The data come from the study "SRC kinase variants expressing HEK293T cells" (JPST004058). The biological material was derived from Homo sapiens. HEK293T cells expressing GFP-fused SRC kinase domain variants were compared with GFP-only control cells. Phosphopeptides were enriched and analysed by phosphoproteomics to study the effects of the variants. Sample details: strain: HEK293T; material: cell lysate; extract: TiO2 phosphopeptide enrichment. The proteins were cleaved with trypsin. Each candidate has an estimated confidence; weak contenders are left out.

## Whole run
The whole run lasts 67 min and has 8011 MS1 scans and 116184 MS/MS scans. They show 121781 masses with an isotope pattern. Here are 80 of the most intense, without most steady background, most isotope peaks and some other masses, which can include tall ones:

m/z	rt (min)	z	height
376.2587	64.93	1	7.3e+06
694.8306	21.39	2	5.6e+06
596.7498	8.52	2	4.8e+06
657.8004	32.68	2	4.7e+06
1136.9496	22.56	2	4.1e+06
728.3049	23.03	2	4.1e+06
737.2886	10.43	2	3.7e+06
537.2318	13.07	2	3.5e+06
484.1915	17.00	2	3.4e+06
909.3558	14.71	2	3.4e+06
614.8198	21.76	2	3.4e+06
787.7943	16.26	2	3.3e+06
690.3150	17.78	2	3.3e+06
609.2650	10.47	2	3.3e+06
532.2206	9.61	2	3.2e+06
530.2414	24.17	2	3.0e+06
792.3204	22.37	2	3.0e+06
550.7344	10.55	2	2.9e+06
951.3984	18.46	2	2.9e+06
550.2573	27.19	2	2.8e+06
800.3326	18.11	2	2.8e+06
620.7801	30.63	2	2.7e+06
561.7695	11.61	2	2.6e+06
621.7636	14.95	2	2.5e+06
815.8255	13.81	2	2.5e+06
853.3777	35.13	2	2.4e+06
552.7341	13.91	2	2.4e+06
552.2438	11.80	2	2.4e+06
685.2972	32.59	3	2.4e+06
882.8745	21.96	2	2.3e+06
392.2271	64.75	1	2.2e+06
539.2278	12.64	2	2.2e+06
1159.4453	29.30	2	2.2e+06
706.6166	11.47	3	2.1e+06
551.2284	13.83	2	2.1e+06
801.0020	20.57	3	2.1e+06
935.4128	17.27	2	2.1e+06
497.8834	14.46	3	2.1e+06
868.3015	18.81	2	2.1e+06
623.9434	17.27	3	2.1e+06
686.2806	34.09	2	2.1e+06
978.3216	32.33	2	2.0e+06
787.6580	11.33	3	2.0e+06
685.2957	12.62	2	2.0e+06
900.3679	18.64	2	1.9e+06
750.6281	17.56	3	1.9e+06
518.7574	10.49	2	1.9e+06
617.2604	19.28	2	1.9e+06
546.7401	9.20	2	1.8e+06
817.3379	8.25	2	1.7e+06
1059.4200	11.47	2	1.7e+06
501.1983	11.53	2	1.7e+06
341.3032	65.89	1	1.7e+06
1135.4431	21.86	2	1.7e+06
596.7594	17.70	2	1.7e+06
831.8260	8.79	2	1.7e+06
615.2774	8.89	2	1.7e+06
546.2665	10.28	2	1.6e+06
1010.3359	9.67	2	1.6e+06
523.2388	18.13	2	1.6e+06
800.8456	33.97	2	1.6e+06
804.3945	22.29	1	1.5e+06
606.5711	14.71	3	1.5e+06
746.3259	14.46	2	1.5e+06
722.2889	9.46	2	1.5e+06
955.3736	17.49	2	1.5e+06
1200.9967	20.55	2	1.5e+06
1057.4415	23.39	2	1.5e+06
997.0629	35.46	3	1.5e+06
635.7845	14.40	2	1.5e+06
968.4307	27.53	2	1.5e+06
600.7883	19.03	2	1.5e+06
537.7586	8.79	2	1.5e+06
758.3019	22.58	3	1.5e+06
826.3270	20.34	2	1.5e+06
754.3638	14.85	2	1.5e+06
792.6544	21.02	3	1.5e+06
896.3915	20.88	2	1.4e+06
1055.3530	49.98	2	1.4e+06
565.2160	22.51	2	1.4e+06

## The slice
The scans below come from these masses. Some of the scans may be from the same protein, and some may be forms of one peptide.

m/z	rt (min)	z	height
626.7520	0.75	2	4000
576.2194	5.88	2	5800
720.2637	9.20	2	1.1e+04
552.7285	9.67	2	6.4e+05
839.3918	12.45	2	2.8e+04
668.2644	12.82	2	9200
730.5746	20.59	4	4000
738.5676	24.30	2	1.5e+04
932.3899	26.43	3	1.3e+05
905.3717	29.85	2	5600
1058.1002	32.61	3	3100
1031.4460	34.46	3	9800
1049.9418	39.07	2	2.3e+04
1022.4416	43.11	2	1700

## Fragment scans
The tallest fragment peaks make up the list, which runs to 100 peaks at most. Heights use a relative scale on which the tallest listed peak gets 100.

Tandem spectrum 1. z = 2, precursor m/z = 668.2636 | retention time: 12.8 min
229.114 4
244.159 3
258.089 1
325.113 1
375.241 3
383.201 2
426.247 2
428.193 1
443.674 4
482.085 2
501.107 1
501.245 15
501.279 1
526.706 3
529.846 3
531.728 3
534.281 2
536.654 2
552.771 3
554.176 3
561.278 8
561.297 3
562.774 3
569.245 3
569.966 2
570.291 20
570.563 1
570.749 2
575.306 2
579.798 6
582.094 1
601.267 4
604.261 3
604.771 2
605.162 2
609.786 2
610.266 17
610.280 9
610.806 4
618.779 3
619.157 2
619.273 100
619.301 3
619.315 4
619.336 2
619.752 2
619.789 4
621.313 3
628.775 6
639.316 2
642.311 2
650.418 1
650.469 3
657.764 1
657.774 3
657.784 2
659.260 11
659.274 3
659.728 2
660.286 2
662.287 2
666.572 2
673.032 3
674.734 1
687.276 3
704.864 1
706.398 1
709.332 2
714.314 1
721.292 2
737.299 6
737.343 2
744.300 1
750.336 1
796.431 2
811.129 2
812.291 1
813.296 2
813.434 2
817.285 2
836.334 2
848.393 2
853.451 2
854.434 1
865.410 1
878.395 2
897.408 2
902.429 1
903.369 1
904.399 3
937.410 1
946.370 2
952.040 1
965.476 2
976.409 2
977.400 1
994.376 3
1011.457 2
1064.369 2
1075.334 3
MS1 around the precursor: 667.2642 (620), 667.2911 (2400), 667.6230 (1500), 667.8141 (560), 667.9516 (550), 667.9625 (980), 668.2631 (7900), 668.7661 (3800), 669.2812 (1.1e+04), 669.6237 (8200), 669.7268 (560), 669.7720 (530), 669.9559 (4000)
Best hit: RSLSGS(ph)S(ph)PC(cam)PK [45%]; alternatively RSLS(ph)GSS(ph)PC(cam)PK [25%]; alternatively RS(ph)LSGSS(ph)PC(cam)PK [15%]
From: Serine/arginine repetitive matrix protein 2 (SRRM2, Q9UQ35)
Annotated peaks (best match): [(258.089, "int. PC(cam)"), (426.247, "b4-H2O"), (501.245, "y4"), (501.279, "b5"), (570.291, "b6-H3PO4"), (619.273, "p-H3PO4^2"), (659.260, "p-H2O^2"), (737.299, "b7-H3PO4"), (994.376, "b9-H3PO4"), (1075.334, "b9-NH3")]

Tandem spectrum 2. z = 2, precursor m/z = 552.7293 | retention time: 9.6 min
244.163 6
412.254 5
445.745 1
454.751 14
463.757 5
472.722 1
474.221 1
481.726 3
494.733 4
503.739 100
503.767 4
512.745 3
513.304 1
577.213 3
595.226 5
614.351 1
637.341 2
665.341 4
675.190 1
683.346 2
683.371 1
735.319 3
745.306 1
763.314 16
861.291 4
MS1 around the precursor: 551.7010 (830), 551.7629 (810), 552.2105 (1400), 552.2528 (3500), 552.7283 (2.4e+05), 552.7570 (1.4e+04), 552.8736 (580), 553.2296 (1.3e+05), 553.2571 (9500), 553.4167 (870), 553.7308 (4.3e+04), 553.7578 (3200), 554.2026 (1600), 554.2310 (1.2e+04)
Best hit: S(ph)RS(ph)TTPAPK [95%]
From: Serine/arginine repetitive matrix protein 2 (SRRM2, Q9UQ35)
Annotated peaks: [(244.163, "y2"), (412.254, "y4"), (503.739, "p-H3PO4^2"), (513.304, "y5"), (595.226, "b5-H3PO4"), (614.351, "y6"), (675.190, "b5-H2O"), (683.371, "y7-H3PO4"), (763.314, "b7-H3PO4"), (861.291, "b7")]

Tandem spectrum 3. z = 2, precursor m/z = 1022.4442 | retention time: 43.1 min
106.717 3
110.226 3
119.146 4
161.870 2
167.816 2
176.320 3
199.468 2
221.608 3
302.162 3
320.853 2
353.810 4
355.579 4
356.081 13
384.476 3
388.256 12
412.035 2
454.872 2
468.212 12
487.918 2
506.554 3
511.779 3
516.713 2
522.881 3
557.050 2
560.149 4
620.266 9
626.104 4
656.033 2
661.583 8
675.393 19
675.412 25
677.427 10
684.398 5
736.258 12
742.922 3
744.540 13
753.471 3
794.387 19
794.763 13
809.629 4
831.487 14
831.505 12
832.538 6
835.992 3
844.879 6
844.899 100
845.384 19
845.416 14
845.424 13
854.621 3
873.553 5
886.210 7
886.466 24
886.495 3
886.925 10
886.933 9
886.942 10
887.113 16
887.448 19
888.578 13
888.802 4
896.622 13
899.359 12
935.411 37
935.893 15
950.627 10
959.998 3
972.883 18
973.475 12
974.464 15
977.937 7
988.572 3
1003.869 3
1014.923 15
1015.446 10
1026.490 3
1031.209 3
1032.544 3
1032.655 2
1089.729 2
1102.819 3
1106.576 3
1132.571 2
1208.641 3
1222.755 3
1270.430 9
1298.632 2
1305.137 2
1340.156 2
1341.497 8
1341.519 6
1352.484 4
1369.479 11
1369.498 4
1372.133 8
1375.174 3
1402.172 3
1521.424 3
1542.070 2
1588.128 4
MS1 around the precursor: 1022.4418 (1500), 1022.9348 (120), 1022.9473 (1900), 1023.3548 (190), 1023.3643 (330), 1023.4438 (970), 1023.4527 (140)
Best hit: S(ph)STPPGES(ph)YFGVSSLQLK [45%]; alternatively SST(ph)PPGES(ph)YFGVSSLQLK [20%]; alternatively S(ph)STPPGESY(ph)FGVSSLQLK [10%]; alternatively SST(ph)PPGESY(ph)FGVSSLQLK [5%]
From: Serine/arginine repetitive matrix protein 2 (SRRM2, Q9UQ35)
Annotated peaks (best match): [(356.081, "b3"), (388.256, "y3"), (675.412, "y6"), (736.258, "b7"), (831.487, "y8"), (844.899, "y15^2"), (886.925, "y16-NH3^2"), (1270.430, "b11"), (1369.479, "b12")]

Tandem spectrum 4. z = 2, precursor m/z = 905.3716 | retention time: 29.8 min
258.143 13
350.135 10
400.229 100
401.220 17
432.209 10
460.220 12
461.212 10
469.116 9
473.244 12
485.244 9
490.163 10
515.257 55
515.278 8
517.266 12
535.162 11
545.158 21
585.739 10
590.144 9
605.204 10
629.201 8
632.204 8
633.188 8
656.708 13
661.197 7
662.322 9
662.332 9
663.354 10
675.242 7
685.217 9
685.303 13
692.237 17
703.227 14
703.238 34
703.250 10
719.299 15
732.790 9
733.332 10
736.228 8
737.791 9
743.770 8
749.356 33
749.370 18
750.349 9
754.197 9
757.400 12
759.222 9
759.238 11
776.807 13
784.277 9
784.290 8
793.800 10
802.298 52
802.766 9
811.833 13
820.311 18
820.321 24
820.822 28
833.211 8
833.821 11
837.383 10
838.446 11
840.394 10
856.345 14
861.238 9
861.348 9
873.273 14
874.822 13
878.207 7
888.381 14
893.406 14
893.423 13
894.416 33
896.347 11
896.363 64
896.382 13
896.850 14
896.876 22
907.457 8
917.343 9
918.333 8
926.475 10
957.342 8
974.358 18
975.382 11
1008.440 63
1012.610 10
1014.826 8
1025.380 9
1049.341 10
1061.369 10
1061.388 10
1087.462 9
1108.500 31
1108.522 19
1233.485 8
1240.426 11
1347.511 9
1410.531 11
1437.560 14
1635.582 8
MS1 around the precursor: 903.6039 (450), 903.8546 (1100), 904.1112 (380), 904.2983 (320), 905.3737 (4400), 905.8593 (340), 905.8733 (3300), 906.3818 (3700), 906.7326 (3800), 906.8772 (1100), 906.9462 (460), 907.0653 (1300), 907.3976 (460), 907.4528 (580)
Best hit: GISDSY(ph)VDGSSFDPQR [99%]
From: Serine/arginine repetitive matrix protein 2 (SRRM2, Q9UQ35)
Annotated peaks: [(258.143, "b3"), (350.135, "int. SFD"), (400.229, "y3"), (515.257, "y4"), (662.322, "y5"), (675.242, "a6"), (685.217, "b6-H2O"), (703.238, "b6"), (719.299, "y12^2"), (749.356, "y6"), (776.807, "y13^2"), (784.290, "b7-H2O"), (802.298, "b7"), (820.321, "y14^2"), (820.822, "y14^2 isotope"), (893.406, "y8"), (896.363, "p-H2O^2"), (896.850, "p-NH3^2"), (917.343, "b8"), (974.358, "b9"), (1008.440, "y9"), (1061.388, "b10"), (1410.531, "b13"), (1437.560, "y12")]

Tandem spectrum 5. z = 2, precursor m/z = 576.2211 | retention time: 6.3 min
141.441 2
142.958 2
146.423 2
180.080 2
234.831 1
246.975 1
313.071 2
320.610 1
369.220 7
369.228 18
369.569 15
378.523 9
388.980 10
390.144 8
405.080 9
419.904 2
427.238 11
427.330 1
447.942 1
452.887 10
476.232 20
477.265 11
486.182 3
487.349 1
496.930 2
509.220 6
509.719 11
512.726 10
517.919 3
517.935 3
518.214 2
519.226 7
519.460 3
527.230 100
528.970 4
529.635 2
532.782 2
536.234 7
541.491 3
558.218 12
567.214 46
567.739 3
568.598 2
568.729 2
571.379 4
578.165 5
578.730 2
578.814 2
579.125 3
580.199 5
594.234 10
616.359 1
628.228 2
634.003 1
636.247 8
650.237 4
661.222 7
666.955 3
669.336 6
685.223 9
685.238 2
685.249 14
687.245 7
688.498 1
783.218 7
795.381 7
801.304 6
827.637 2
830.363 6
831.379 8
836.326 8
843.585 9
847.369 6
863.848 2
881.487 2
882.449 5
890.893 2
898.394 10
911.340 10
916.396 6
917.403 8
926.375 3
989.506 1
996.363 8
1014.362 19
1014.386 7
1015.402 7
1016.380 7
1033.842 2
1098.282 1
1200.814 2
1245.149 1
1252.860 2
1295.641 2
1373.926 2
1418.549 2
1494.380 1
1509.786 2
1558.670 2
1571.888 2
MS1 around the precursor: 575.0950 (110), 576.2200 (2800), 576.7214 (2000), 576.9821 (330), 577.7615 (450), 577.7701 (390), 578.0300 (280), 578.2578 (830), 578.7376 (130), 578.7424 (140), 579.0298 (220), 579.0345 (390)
Best hit: HS(ph)C(cam)SGSSPPR [60%]; alternatively HSC(cam)SGSS(ph)PPR [15%]; alternatively HSC(cam)S(ph)GSSPPR [10%]
From: Serine/arginine repetitive matrix protein 2 (SRRM2, Q9UQ35)
Annotated peaks (best match): [(369.228, "y3"), (527.230, "p-H3PO4^2"), (567.214, "p-H2O^2"), (669.336, "y7-H2O"), (685.238, "b7-H3PO4"), (783.218, "b7"), (847.369, "y8"), (916.396, "y9-H3PO4"), (996.363, "y9-H2O"), (1014.362, "y9")]

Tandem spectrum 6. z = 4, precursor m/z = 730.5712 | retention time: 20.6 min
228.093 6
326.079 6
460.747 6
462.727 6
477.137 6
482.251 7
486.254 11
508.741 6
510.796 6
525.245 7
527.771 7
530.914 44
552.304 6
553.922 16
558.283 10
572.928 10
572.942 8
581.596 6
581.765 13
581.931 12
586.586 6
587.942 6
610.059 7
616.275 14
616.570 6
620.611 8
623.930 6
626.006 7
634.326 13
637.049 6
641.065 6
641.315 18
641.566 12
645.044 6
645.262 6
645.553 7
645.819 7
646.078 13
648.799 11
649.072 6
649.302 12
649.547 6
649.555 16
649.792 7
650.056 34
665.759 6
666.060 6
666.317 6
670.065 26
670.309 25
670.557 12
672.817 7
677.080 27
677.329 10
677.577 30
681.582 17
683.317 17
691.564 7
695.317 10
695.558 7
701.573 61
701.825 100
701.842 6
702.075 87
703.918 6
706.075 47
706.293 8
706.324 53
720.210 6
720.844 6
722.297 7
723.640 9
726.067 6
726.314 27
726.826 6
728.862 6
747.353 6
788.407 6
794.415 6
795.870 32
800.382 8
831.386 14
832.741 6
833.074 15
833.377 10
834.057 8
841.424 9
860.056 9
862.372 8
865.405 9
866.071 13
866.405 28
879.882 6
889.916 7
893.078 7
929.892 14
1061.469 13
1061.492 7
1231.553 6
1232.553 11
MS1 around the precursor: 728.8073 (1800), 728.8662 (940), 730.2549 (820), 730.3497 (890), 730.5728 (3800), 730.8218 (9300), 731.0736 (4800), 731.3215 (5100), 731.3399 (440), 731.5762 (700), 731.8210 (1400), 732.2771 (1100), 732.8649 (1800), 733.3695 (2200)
Best hit: S(ph)GTPPRQGSITS(ph)PQANEQSVT(ph)PQRR [20%]; alternatively S(ph)GTPPRQGSITS(ph)PQANEQS(ph)VTPQRR [15%]; alternatively SGT(ph)PPRQGSITS(ph)PQANEQSVT(ph)PQRR [15%]; alternatively SGT(ph)PPRQGSITS(ph)PQANEQS(ph)VTPQRR [15%]
From: Serine/arginine repetitive matrix protein 2 (SRRM2, Q9UQ35), if the peptide is right
Annotated peaks (best match): [(326.079, "b3"), (482.251, "b10-H3PO4^2"), (530.914, "y13^3"), (581.765, "b11^2"), (586.586, "y14^3"), (616.275, "b12-H3PO4^2"), (634.326, "y11-H3PO4^2"), (649.302, "y22^4"), (649.547, "y22^4 isotope"), (649.555, "y22^4 isotope"), (683.317, "y11^2"), (706.075, "p-H3PO4^4"), (706.324, "p-H3PO4^4 isotope"), (726.067, "p-H2O^4"), (726.314, "p-NH3^4"), (747.353, "y12^2"), (795.870, "y13^2"), (865.405, "y22^3"), (929.892, "y15^2"), (1061.469, "b10"), (1231.553, "b12-H3PO4")]

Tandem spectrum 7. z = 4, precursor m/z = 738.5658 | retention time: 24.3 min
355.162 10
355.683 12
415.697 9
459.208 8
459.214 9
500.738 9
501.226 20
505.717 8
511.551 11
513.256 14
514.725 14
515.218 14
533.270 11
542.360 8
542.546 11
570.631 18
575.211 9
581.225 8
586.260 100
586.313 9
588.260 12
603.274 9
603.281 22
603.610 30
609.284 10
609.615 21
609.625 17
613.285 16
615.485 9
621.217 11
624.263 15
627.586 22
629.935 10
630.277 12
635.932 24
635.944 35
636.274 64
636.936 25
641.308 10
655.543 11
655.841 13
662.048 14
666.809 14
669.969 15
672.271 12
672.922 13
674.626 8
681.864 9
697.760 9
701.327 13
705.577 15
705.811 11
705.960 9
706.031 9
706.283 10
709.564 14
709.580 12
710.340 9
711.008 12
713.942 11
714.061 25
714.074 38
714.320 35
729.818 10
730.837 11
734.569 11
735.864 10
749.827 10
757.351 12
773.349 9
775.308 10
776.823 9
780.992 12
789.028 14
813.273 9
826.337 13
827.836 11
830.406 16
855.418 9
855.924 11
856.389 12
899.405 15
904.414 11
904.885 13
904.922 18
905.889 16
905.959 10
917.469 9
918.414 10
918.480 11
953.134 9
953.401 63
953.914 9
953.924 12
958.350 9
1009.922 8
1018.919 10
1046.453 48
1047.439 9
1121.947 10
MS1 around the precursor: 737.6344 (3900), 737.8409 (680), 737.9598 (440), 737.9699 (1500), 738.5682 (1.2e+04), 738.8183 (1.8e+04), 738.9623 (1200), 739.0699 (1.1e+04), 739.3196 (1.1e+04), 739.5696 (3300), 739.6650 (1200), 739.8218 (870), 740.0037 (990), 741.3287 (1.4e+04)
Best hit: RGEGDAPFSEPGTTSTQRPS(ph)S(ph)PETATK [15%]; alternatively RGEGDAPFSEPGTTSTQRPSS(ph)PET(ph)ATK [10%]; alternatively RGEGDAPFSEPGTTS(ph)TQRPSS(ph)PETATK [10%]; alternatively RGEGDAPFSEPGTTSTQRPSS(ph)PETAT(ph)K [5%]
From: Serine/arginine repetitive matrix protein 2 (SRRM2, Q9UQ35), if the peptide is right
Annotated peaks (best match): [(415.697, "b8^2"), (459.208, "b9^2"), (514.725, "b10-H2O^2"), (515.218, "b5"), (586.260, "b6"), (635.932, "y17^3"), (672.271, "y11-H2O^2"), (714.074, "p-H3PO4^4"), (714.320, "p-H3PO4^4 isotope"), (775.308, "y13^2"), (899.405, "b9-H2O"), (904.414, "y17-H3PO4^2"), (904.885, "y16^2"), (904.922, "y17-H3PO4^2 isotope"), (953.401, "y17^2"), (1046.453, "b10")]

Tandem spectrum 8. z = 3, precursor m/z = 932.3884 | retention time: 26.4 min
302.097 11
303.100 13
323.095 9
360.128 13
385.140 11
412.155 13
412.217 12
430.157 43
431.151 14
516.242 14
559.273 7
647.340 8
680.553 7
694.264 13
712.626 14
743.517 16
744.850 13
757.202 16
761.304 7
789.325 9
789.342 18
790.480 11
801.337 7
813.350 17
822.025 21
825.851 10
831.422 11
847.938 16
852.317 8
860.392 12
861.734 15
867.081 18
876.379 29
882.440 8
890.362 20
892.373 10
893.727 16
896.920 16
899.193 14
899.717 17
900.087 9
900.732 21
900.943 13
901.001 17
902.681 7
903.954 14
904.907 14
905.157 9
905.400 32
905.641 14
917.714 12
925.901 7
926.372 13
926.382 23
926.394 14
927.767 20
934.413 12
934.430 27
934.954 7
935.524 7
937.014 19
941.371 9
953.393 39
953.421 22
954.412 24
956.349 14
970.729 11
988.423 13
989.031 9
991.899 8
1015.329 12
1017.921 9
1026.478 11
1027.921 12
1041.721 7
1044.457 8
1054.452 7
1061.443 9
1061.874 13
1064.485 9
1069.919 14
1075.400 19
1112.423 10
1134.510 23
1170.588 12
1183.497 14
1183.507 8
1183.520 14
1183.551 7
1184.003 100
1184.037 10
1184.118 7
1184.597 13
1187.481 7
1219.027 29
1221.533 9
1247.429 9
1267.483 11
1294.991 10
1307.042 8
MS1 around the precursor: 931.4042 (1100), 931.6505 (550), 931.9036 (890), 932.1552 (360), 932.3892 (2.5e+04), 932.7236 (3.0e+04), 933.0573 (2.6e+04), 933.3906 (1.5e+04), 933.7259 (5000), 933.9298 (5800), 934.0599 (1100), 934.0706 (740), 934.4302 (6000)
Best hit: GEGDAPFSEPGTTSTQRPS(ph)S(ph)PETATK [35%]; alternatively GEGDAPFSEPGTTS(ph)TQRPSS(ph)PETATK [15%]; alternatively GEGDAPFSEPGTTSTQRPSS(ph)PET(ph)ATK [5%]; alternatively GEGDAPFSEPGTT(ph)STQRPSS(ph)PETATK [5%]
From: Serine/arginine repetitive matrix protein 2 (SRRM2, Q9UQ35), if the peptide is right
Annotated peaks (best match): [(302.097, "int. EGD"), (430.157, "b5"), (761.304, "b8"), (813.350, "y7"), (825.851, "y14^2"), (876.379, "y15^2"), (890.362, "b9"), (899.717, "p-H3PO4^3"), (926.382, "p-H2O^3"), (953.393, "y17^2"), (991.899, "b19^2"), (1017.921, "y18^2"), (1061.443, "y19^2"), (1075.400, "b20^2"), (1134.510, "y21-H3PO4^2"), (1183.497, "y21^2"), (1219.027, "y22^2")]

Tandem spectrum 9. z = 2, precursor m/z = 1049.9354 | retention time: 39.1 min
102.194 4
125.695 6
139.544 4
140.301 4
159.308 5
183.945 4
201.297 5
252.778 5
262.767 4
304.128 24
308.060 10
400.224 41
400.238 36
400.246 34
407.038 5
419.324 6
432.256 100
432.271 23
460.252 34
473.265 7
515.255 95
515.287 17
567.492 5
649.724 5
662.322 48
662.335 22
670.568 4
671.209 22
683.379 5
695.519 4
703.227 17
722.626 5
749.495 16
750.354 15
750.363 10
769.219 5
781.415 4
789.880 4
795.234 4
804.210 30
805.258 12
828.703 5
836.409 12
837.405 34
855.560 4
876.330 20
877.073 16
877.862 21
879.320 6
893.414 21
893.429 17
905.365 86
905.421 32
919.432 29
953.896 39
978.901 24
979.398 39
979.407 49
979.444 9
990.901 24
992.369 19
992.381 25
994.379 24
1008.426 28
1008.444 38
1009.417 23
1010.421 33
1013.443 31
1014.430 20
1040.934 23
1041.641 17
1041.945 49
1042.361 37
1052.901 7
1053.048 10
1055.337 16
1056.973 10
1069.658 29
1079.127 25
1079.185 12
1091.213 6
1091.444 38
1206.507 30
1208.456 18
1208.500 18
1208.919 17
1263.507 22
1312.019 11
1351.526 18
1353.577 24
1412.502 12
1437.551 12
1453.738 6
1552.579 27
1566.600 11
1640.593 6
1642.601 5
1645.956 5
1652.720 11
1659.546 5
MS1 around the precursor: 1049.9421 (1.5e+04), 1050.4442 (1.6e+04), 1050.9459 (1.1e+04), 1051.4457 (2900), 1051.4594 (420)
Relative to scan 4, this peptide measures about 289.13 Da heavier. The peaks in common include that scan's y3, y4, y8 and y9. Shifted by that mass: scan 4's b6 to 992.381 (b9 here), b7 to 1091.444 (b10 here), b9 to 1263.507 (b12 here).
Best hit: AAFGISDSY(ph)VDGSSFDPQR [85%]
From: Serine/arginine repetitive matrix protein 2 (SRRM2, Q9UQ35)
Annotated peaks: [(400.224, "y3"), (432.256, "a5"), (460.252, "b5"), (515.255, "y4"), (662.322, "b7"), (893.414, "y8"), (905.365, "y16^2"), (978.901, "y17^2"), (979.398, "y17^2 isotope"), (979.407, "y17^2 isotope"), (992.381, "b9"), (1008.444, "y9"), (1014.430, "y18^2"), (1040.934, "p-H2O^2"), (1091.444, "b10"), (1263.507, "b12"), (1437.551, "b14"), (1552.579, "y13"), (1566.600, "b15-H2O")]

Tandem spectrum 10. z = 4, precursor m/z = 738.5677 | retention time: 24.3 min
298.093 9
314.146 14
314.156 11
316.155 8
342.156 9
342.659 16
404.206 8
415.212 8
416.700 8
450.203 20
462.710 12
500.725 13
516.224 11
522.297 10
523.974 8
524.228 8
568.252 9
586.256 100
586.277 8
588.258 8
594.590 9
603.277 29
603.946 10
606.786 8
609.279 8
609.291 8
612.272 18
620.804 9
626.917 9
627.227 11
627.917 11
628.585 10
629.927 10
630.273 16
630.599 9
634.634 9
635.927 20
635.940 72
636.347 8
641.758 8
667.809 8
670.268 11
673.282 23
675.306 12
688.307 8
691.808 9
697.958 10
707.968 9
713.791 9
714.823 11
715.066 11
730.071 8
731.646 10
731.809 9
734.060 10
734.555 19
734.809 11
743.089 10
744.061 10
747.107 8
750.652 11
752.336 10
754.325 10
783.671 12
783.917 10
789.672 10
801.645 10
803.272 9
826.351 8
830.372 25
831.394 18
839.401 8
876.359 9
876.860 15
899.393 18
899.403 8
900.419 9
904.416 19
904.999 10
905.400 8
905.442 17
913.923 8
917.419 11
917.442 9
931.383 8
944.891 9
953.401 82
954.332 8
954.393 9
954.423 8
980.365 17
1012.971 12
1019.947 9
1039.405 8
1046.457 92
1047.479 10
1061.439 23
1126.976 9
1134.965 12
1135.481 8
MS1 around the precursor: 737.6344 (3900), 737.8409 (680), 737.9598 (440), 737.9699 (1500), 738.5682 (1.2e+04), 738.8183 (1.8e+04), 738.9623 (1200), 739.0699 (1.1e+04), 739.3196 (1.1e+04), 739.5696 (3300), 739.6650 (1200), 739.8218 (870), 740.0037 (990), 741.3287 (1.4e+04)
Best hit: RGEGDAPFSEPGTTS(ph)TQRPSS(ph)PETATK [10%]; alternatively RGEGDAPFSEPGTTSTQRPS(ph)S(ph)PETATK [10%]; alternatively RGEGDAPFSEPGTTS(ph)T(ph)QRPSSPETATK [10%]; alternatively RGEGDAPFSEPGT(ph)TS(ph)TQRPSSPETATK [5%]
From: Serine/arginine repetitive matrix protein 2 (SRRM2, Q9UQ35), if the peptide is right
Annotated peaks (best match): [(342.156, "b7^2"), (450.203, "b9-H2O^2"), (568.252, "b6-H2O"), (586.256, "b6"), (635.940, "y17^3"), (691.808, "y12^2"), (707.968, "y19^3"), (734.060, "p-H2O^4"), (801.645, "b22^3"), (830.372, "b8"), (876.359, "y15^2"), (876.860, "y15^2 isotope"), (899.403, "b9-H2O"), (904.416, "y17-H3PO4^2"), (917.419, "b9"), (944.891, "y17-NH3^2"), (953.401, "y17^2"), (1046.457, "b10"), (1061.439, "y19^2"), (1134.965, "y20^2")]

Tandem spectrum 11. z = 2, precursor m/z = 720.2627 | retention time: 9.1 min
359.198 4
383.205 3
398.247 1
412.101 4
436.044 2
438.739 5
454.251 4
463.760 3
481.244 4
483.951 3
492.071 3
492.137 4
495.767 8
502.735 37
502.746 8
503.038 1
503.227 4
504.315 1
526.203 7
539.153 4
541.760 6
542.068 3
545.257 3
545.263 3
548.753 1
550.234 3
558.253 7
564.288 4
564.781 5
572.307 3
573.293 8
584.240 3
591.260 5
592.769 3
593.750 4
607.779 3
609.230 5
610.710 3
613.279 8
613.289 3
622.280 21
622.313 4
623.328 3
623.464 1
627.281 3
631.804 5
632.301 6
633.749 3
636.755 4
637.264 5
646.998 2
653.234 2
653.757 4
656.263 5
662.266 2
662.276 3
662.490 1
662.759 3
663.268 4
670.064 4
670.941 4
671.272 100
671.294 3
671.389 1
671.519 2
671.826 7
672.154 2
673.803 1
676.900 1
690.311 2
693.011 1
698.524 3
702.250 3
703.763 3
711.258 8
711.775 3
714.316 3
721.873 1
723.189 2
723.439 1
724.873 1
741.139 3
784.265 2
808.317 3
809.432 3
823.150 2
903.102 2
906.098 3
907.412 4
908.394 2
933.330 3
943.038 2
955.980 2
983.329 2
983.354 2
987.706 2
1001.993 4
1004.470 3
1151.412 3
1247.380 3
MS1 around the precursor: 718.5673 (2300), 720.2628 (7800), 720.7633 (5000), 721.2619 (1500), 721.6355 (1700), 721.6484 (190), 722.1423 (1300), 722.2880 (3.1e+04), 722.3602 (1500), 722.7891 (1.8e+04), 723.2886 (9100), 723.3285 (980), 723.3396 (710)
Best hit: S(ph)S(ph)TPPRQS(ph)PSR [45%]; alternatively S(ph)ST(ph)PPRQS(ph)PSR [40%]
From: Serine/arginine repetitive matrix protein 2 (SRRM2, Q9UQ35)
Annotated peaks (best match): [(359.198, "y3"), (436.044, "b3"), (502.735, "y8^2"), (526.203, "y4"), (636.755, "y10^2"), (671.272, "p-H3PO4^2"), (711.258, "p-H2O^2"), (809.432, "y7-H3PO4"), (907.412, "y7"), (983.329, "b8-H3PO4"), (1004.470, "y8"), (1247.380, "b10-H2O")]

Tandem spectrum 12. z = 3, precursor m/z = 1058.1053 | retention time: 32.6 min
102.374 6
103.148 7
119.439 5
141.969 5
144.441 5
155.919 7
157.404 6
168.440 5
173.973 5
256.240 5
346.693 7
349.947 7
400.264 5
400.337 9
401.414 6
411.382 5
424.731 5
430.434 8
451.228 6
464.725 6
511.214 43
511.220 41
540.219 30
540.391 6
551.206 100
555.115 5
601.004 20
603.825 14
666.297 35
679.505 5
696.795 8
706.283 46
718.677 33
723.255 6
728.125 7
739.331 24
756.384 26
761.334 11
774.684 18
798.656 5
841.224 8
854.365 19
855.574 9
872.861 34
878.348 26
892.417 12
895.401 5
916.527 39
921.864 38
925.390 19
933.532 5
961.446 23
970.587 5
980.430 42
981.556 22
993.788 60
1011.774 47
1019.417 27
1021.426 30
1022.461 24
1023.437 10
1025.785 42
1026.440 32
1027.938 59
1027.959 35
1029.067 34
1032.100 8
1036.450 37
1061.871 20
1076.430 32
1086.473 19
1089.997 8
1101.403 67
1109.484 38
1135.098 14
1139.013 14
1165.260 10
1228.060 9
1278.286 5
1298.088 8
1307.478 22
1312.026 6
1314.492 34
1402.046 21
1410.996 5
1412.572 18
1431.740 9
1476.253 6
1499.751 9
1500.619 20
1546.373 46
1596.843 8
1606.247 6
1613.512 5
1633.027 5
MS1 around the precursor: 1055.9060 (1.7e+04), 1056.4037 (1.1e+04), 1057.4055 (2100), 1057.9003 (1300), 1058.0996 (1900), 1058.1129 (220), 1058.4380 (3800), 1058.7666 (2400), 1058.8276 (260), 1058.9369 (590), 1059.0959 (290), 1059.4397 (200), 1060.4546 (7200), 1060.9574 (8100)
Best hit: HGGS(ph)PQPLATT(ph)PLSQEPVNPPS(ph)EAS(ph)PTR [45%]; alternatively HGGS(ph)PQPLATTPLS(ph)QEPVNPPS(ph)EAS(ph)PTR [10%]; alternatively HGGS(ph)PQPLATT(ph)PLSQEPVNPPS(ph)EASPT(ph)R [10%]
From: Serine/arginine repetitive matrix protein 2 (SRRM2, Q9UQ35), if the peptide is right
Annotated peaks (best match): [(540.219, "y4"), (551.206, "y9^2"), (706.283, "y12^2"), (723.255, "b7-H2O"), (756.384, "b8-H3PO4"), (854.365, "b8"), (872.861, "b16-NH3^2"), (878.348, "y15^2"), (925.390, "b9"), (1026.440, "b10"), (1027.938, "b19-NH3^2"), (1036.450, "b19^2"), (1101.403, "y9"), (1109.484, "b11-H3PO4"), (1314.492, "y11")]

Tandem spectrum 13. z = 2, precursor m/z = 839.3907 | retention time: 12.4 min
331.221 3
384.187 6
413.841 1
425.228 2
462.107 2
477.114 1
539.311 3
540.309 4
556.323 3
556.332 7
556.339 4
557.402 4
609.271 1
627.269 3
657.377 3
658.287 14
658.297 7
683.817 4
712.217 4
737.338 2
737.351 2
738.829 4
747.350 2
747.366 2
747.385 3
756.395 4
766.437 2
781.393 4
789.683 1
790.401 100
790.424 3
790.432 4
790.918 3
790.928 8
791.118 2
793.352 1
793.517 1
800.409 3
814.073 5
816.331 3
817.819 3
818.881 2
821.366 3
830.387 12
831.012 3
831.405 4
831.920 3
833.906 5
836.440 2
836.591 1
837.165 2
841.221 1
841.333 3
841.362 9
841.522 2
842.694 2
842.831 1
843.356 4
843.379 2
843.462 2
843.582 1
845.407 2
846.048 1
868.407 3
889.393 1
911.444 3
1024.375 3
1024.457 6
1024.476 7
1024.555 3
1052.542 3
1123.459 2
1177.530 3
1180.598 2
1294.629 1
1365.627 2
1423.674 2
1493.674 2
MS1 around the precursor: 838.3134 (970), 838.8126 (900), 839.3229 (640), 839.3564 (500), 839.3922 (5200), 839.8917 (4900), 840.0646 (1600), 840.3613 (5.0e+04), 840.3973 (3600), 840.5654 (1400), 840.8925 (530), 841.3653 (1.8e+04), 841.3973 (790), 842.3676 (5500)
Best hit: SPQANEQS(ph)VTPQRR [60%]; alternatively SPQANEQSVT(ph)PQRR [40%]
From: Serine/arginine repetitive matrix protein 2 (SRRM2, Q9UQ35)
Annotated peaks (best match): [(331.221, "y2"), (384.187, "b4"), (539.311, "y4-NH3"), (556.332, "y4"), (609.271, "b6-H2O"), (627.269, "b6"), (657.377, "y5"), (738.829, "y12-NH3^2"), (747.350, "y12^2"), (790.401, "p-H3PO4^2"), (830.387, "p-H2O^2"), (1024.476, "b10-H3PO4"), (1365.627, "y11"), (1493.674, "y12")]

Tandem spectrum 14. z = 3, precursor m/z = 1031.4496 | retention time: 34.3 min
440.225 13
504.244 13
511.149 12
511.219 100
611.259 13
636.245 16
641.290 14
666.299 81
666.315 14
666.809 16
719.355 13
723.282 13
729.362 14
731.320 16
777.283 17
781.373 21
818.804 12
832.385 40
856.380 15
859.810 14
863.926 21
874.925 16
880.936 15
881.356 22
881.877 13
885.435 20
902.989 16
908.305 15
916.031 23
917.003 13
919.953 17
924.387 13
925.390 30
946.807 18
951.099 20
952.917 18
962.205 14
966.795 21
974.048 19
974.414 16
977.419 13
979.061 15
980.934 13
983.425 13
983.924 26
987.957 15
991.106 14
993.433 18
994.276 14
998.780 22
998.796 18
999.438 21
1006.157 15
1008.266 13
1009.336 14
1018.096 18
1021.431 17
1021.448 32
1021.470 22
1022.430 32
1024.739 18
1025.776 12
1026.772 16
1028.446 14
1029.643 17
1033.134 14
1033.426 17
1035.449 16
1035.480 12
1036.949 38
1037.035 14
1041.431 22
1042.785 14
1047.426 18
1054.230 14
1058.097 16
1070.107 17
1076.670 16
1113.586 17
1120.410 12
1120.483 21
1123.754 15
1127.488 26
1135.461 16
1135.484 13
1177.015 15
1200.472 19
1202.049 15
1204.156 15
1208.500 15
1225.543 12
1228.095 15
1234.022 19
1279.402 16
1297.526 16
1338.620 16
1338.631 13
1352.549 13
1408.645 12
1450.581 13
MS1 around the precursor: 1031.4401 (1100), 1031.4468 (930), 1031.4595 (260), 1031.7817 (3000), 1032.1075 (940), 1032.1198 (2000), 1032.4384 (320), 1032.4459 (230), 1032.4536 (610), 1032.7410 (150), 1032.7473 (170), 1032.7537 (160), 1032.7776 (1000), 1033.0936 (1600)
Best hit: no reliable match

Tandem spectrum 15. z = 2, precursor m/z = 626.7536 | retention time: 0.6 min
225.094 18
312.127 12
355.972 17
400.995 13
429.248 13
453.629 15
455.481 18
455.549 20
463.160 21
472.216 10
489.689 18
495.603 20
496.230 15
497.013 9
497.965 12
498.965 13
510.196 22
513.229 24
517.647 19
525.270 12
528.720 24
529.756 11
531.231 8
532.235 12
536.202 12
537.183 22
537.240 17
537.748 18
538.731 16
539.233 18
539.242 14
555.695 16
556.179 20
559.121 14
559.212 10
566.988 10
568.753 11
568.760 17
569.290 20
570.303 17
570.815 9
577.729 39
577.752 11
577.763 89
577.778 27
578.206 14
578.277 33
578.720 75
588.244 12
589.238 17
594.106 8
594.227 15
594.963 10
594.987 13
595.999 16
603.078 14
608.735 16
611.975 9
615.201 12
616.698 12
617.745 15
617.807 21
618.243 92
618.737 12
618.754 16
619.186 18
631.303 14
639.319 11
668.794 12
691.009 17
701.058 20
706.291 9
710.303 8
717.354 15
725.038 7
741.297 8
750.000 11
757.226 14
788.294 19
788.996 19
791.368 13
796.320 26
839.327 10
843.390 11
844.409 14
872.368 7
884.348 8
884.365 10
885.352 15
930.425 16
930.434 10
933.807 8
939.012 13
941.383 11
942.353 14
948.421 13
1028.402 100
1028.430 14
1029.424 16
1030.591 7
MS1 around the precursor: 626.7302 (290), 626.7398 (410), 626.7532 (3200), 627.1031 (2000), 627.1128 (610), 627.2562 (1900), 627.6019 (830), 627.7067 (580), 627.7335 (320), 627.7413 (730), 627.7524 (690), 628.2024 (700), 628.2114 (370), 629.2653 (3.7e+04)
Best hit: SHSGS(ph)SSPSPSR [35%]; alternatively SHSGSSSPS(ph)PSR [30%]; alternatively SHSGSSS(ph)PSPSR [15%]; alternatively SHSGSSSPSPS(ph)R [5%]
From: Serine/arginine repetitive matrix protein 2 (SRRM2, Q9UQ35)
Annotated peaks (best match): [(312.127, "b3"), (525.270, "y5-H2O"), (577.763, "p-H3PO4^2"), (617.745, "p-H2O^2"), (618.243, "p-NH3^2"), (717.354, "y7"), (796.320, "b9-H3PO4"), (843.390, "y9-H3PO4"), (884.348, "y8"), (930.425, "y10-H3PO4"), (941.383, "y9"), (1028.402, "y10")]

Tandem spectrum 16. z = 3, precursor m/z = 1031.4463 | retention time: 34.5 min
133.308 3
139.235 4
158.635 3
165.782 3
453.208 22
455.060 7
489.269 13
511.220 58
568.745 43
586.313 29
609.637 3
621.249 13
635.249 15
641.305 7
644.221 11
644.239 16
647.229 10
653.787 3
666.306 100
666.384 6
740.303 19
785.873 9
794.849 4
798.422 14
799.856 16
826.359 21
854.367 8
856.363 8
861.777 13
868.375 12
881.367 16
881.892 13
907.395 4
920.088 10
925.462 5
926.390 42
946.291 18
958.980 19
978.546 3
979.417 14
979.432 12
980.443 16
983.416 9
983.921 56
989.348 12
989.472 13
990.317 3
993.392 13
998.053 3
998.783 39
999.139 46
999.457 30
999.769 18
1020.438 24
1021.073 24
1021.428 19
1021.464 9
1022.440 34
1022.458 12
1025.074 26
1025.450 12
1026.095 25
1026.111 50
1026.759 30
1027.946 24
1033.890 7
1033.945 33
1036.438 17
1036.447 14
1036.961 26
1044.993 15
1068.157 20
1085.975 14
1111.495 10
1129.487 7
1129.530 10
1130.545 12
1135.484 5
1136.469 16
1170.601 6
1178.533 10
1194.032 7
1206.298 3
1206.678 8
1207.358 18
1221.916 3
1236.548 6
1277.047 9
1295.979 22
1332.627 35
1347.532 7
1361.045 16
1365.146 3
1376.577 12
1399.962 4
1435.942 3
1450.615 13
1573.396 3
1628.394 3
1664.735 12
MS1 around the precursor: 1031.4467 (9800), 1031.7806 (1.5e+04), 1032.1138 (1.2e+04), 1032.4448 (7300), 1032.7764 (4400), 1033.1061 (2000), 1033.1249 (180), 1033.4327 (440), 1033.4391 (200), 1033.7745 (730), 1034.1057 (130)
Best hit: no peptide assigned

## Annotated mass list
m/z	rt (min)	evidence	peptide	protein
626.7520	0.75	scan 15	SHSGS(ph)SSPSPSR (site uncertain)	SRRM2
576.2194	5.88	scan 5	HS(ph)C(cam)SGSSPPR (site uncertain)	SRRM2
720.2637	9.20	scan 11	S(ph)S(ph)TPPRQS(ph)PSR (site uncertain)	SRRM2
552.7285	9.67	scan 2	S(ph)RS(ph)TTPAPK	SRRM2
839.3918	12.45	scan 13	SPQANEQS(ph)VTPQRR (site uncertain)	SRRM2
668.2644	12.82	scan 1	RSLSGS(ph)S(ph)PC(cam)PK (site uncertain)	SRRM2
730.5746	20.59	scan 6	S(ph)GTPPRQGSITS(ph)PQANEQSVT(ph)PQRR (only a guess)	SRRM2, if the peptide is right
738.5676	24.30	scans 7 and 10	RGEGDAPFSEPGTTSTQRPS(ph)S(ph)PETATK (only a guess)	SRRM2, if the peptide is right
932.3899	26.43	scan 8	GEGDAPFSEPGTTSTQRPS(ph)S(ph)PETATK (only a guess)	SRRM2, if the peptide is right
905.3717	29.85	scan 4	GISDSY(ph)VDGSSFDPQR	SRRM2
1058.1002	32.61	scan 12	HGGS(ph)PQPLATT(ph)PLSQEPVNPPS(ph)EAS(ph)PTR (only a guess)	SRRM2, if the peptide is right
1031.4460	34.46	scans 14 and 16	unknown	-
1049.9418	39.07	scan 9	AAFGISDSY(ph)VDGSSFDPQR	SRRM2
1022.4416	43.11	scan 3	S(ph)STPPGES(ph)YFGVSSLQLK (site uncertain)	SRRM2

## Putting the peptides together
- Scans 1, 2, 3, 4, 5, 9, 11, 13 and 15: 9 peptides of Serine/arginine repetitive matrix protein 2 (SRRM2, Q9UQ35). These scans cover residues 137-155, 248-256, 777-787, 857-870, 889-898, 901-911, 929-940 and 1041-1058 of its 2752 residues. Scans 6, 7, 8, 10 and 12 may belong here too.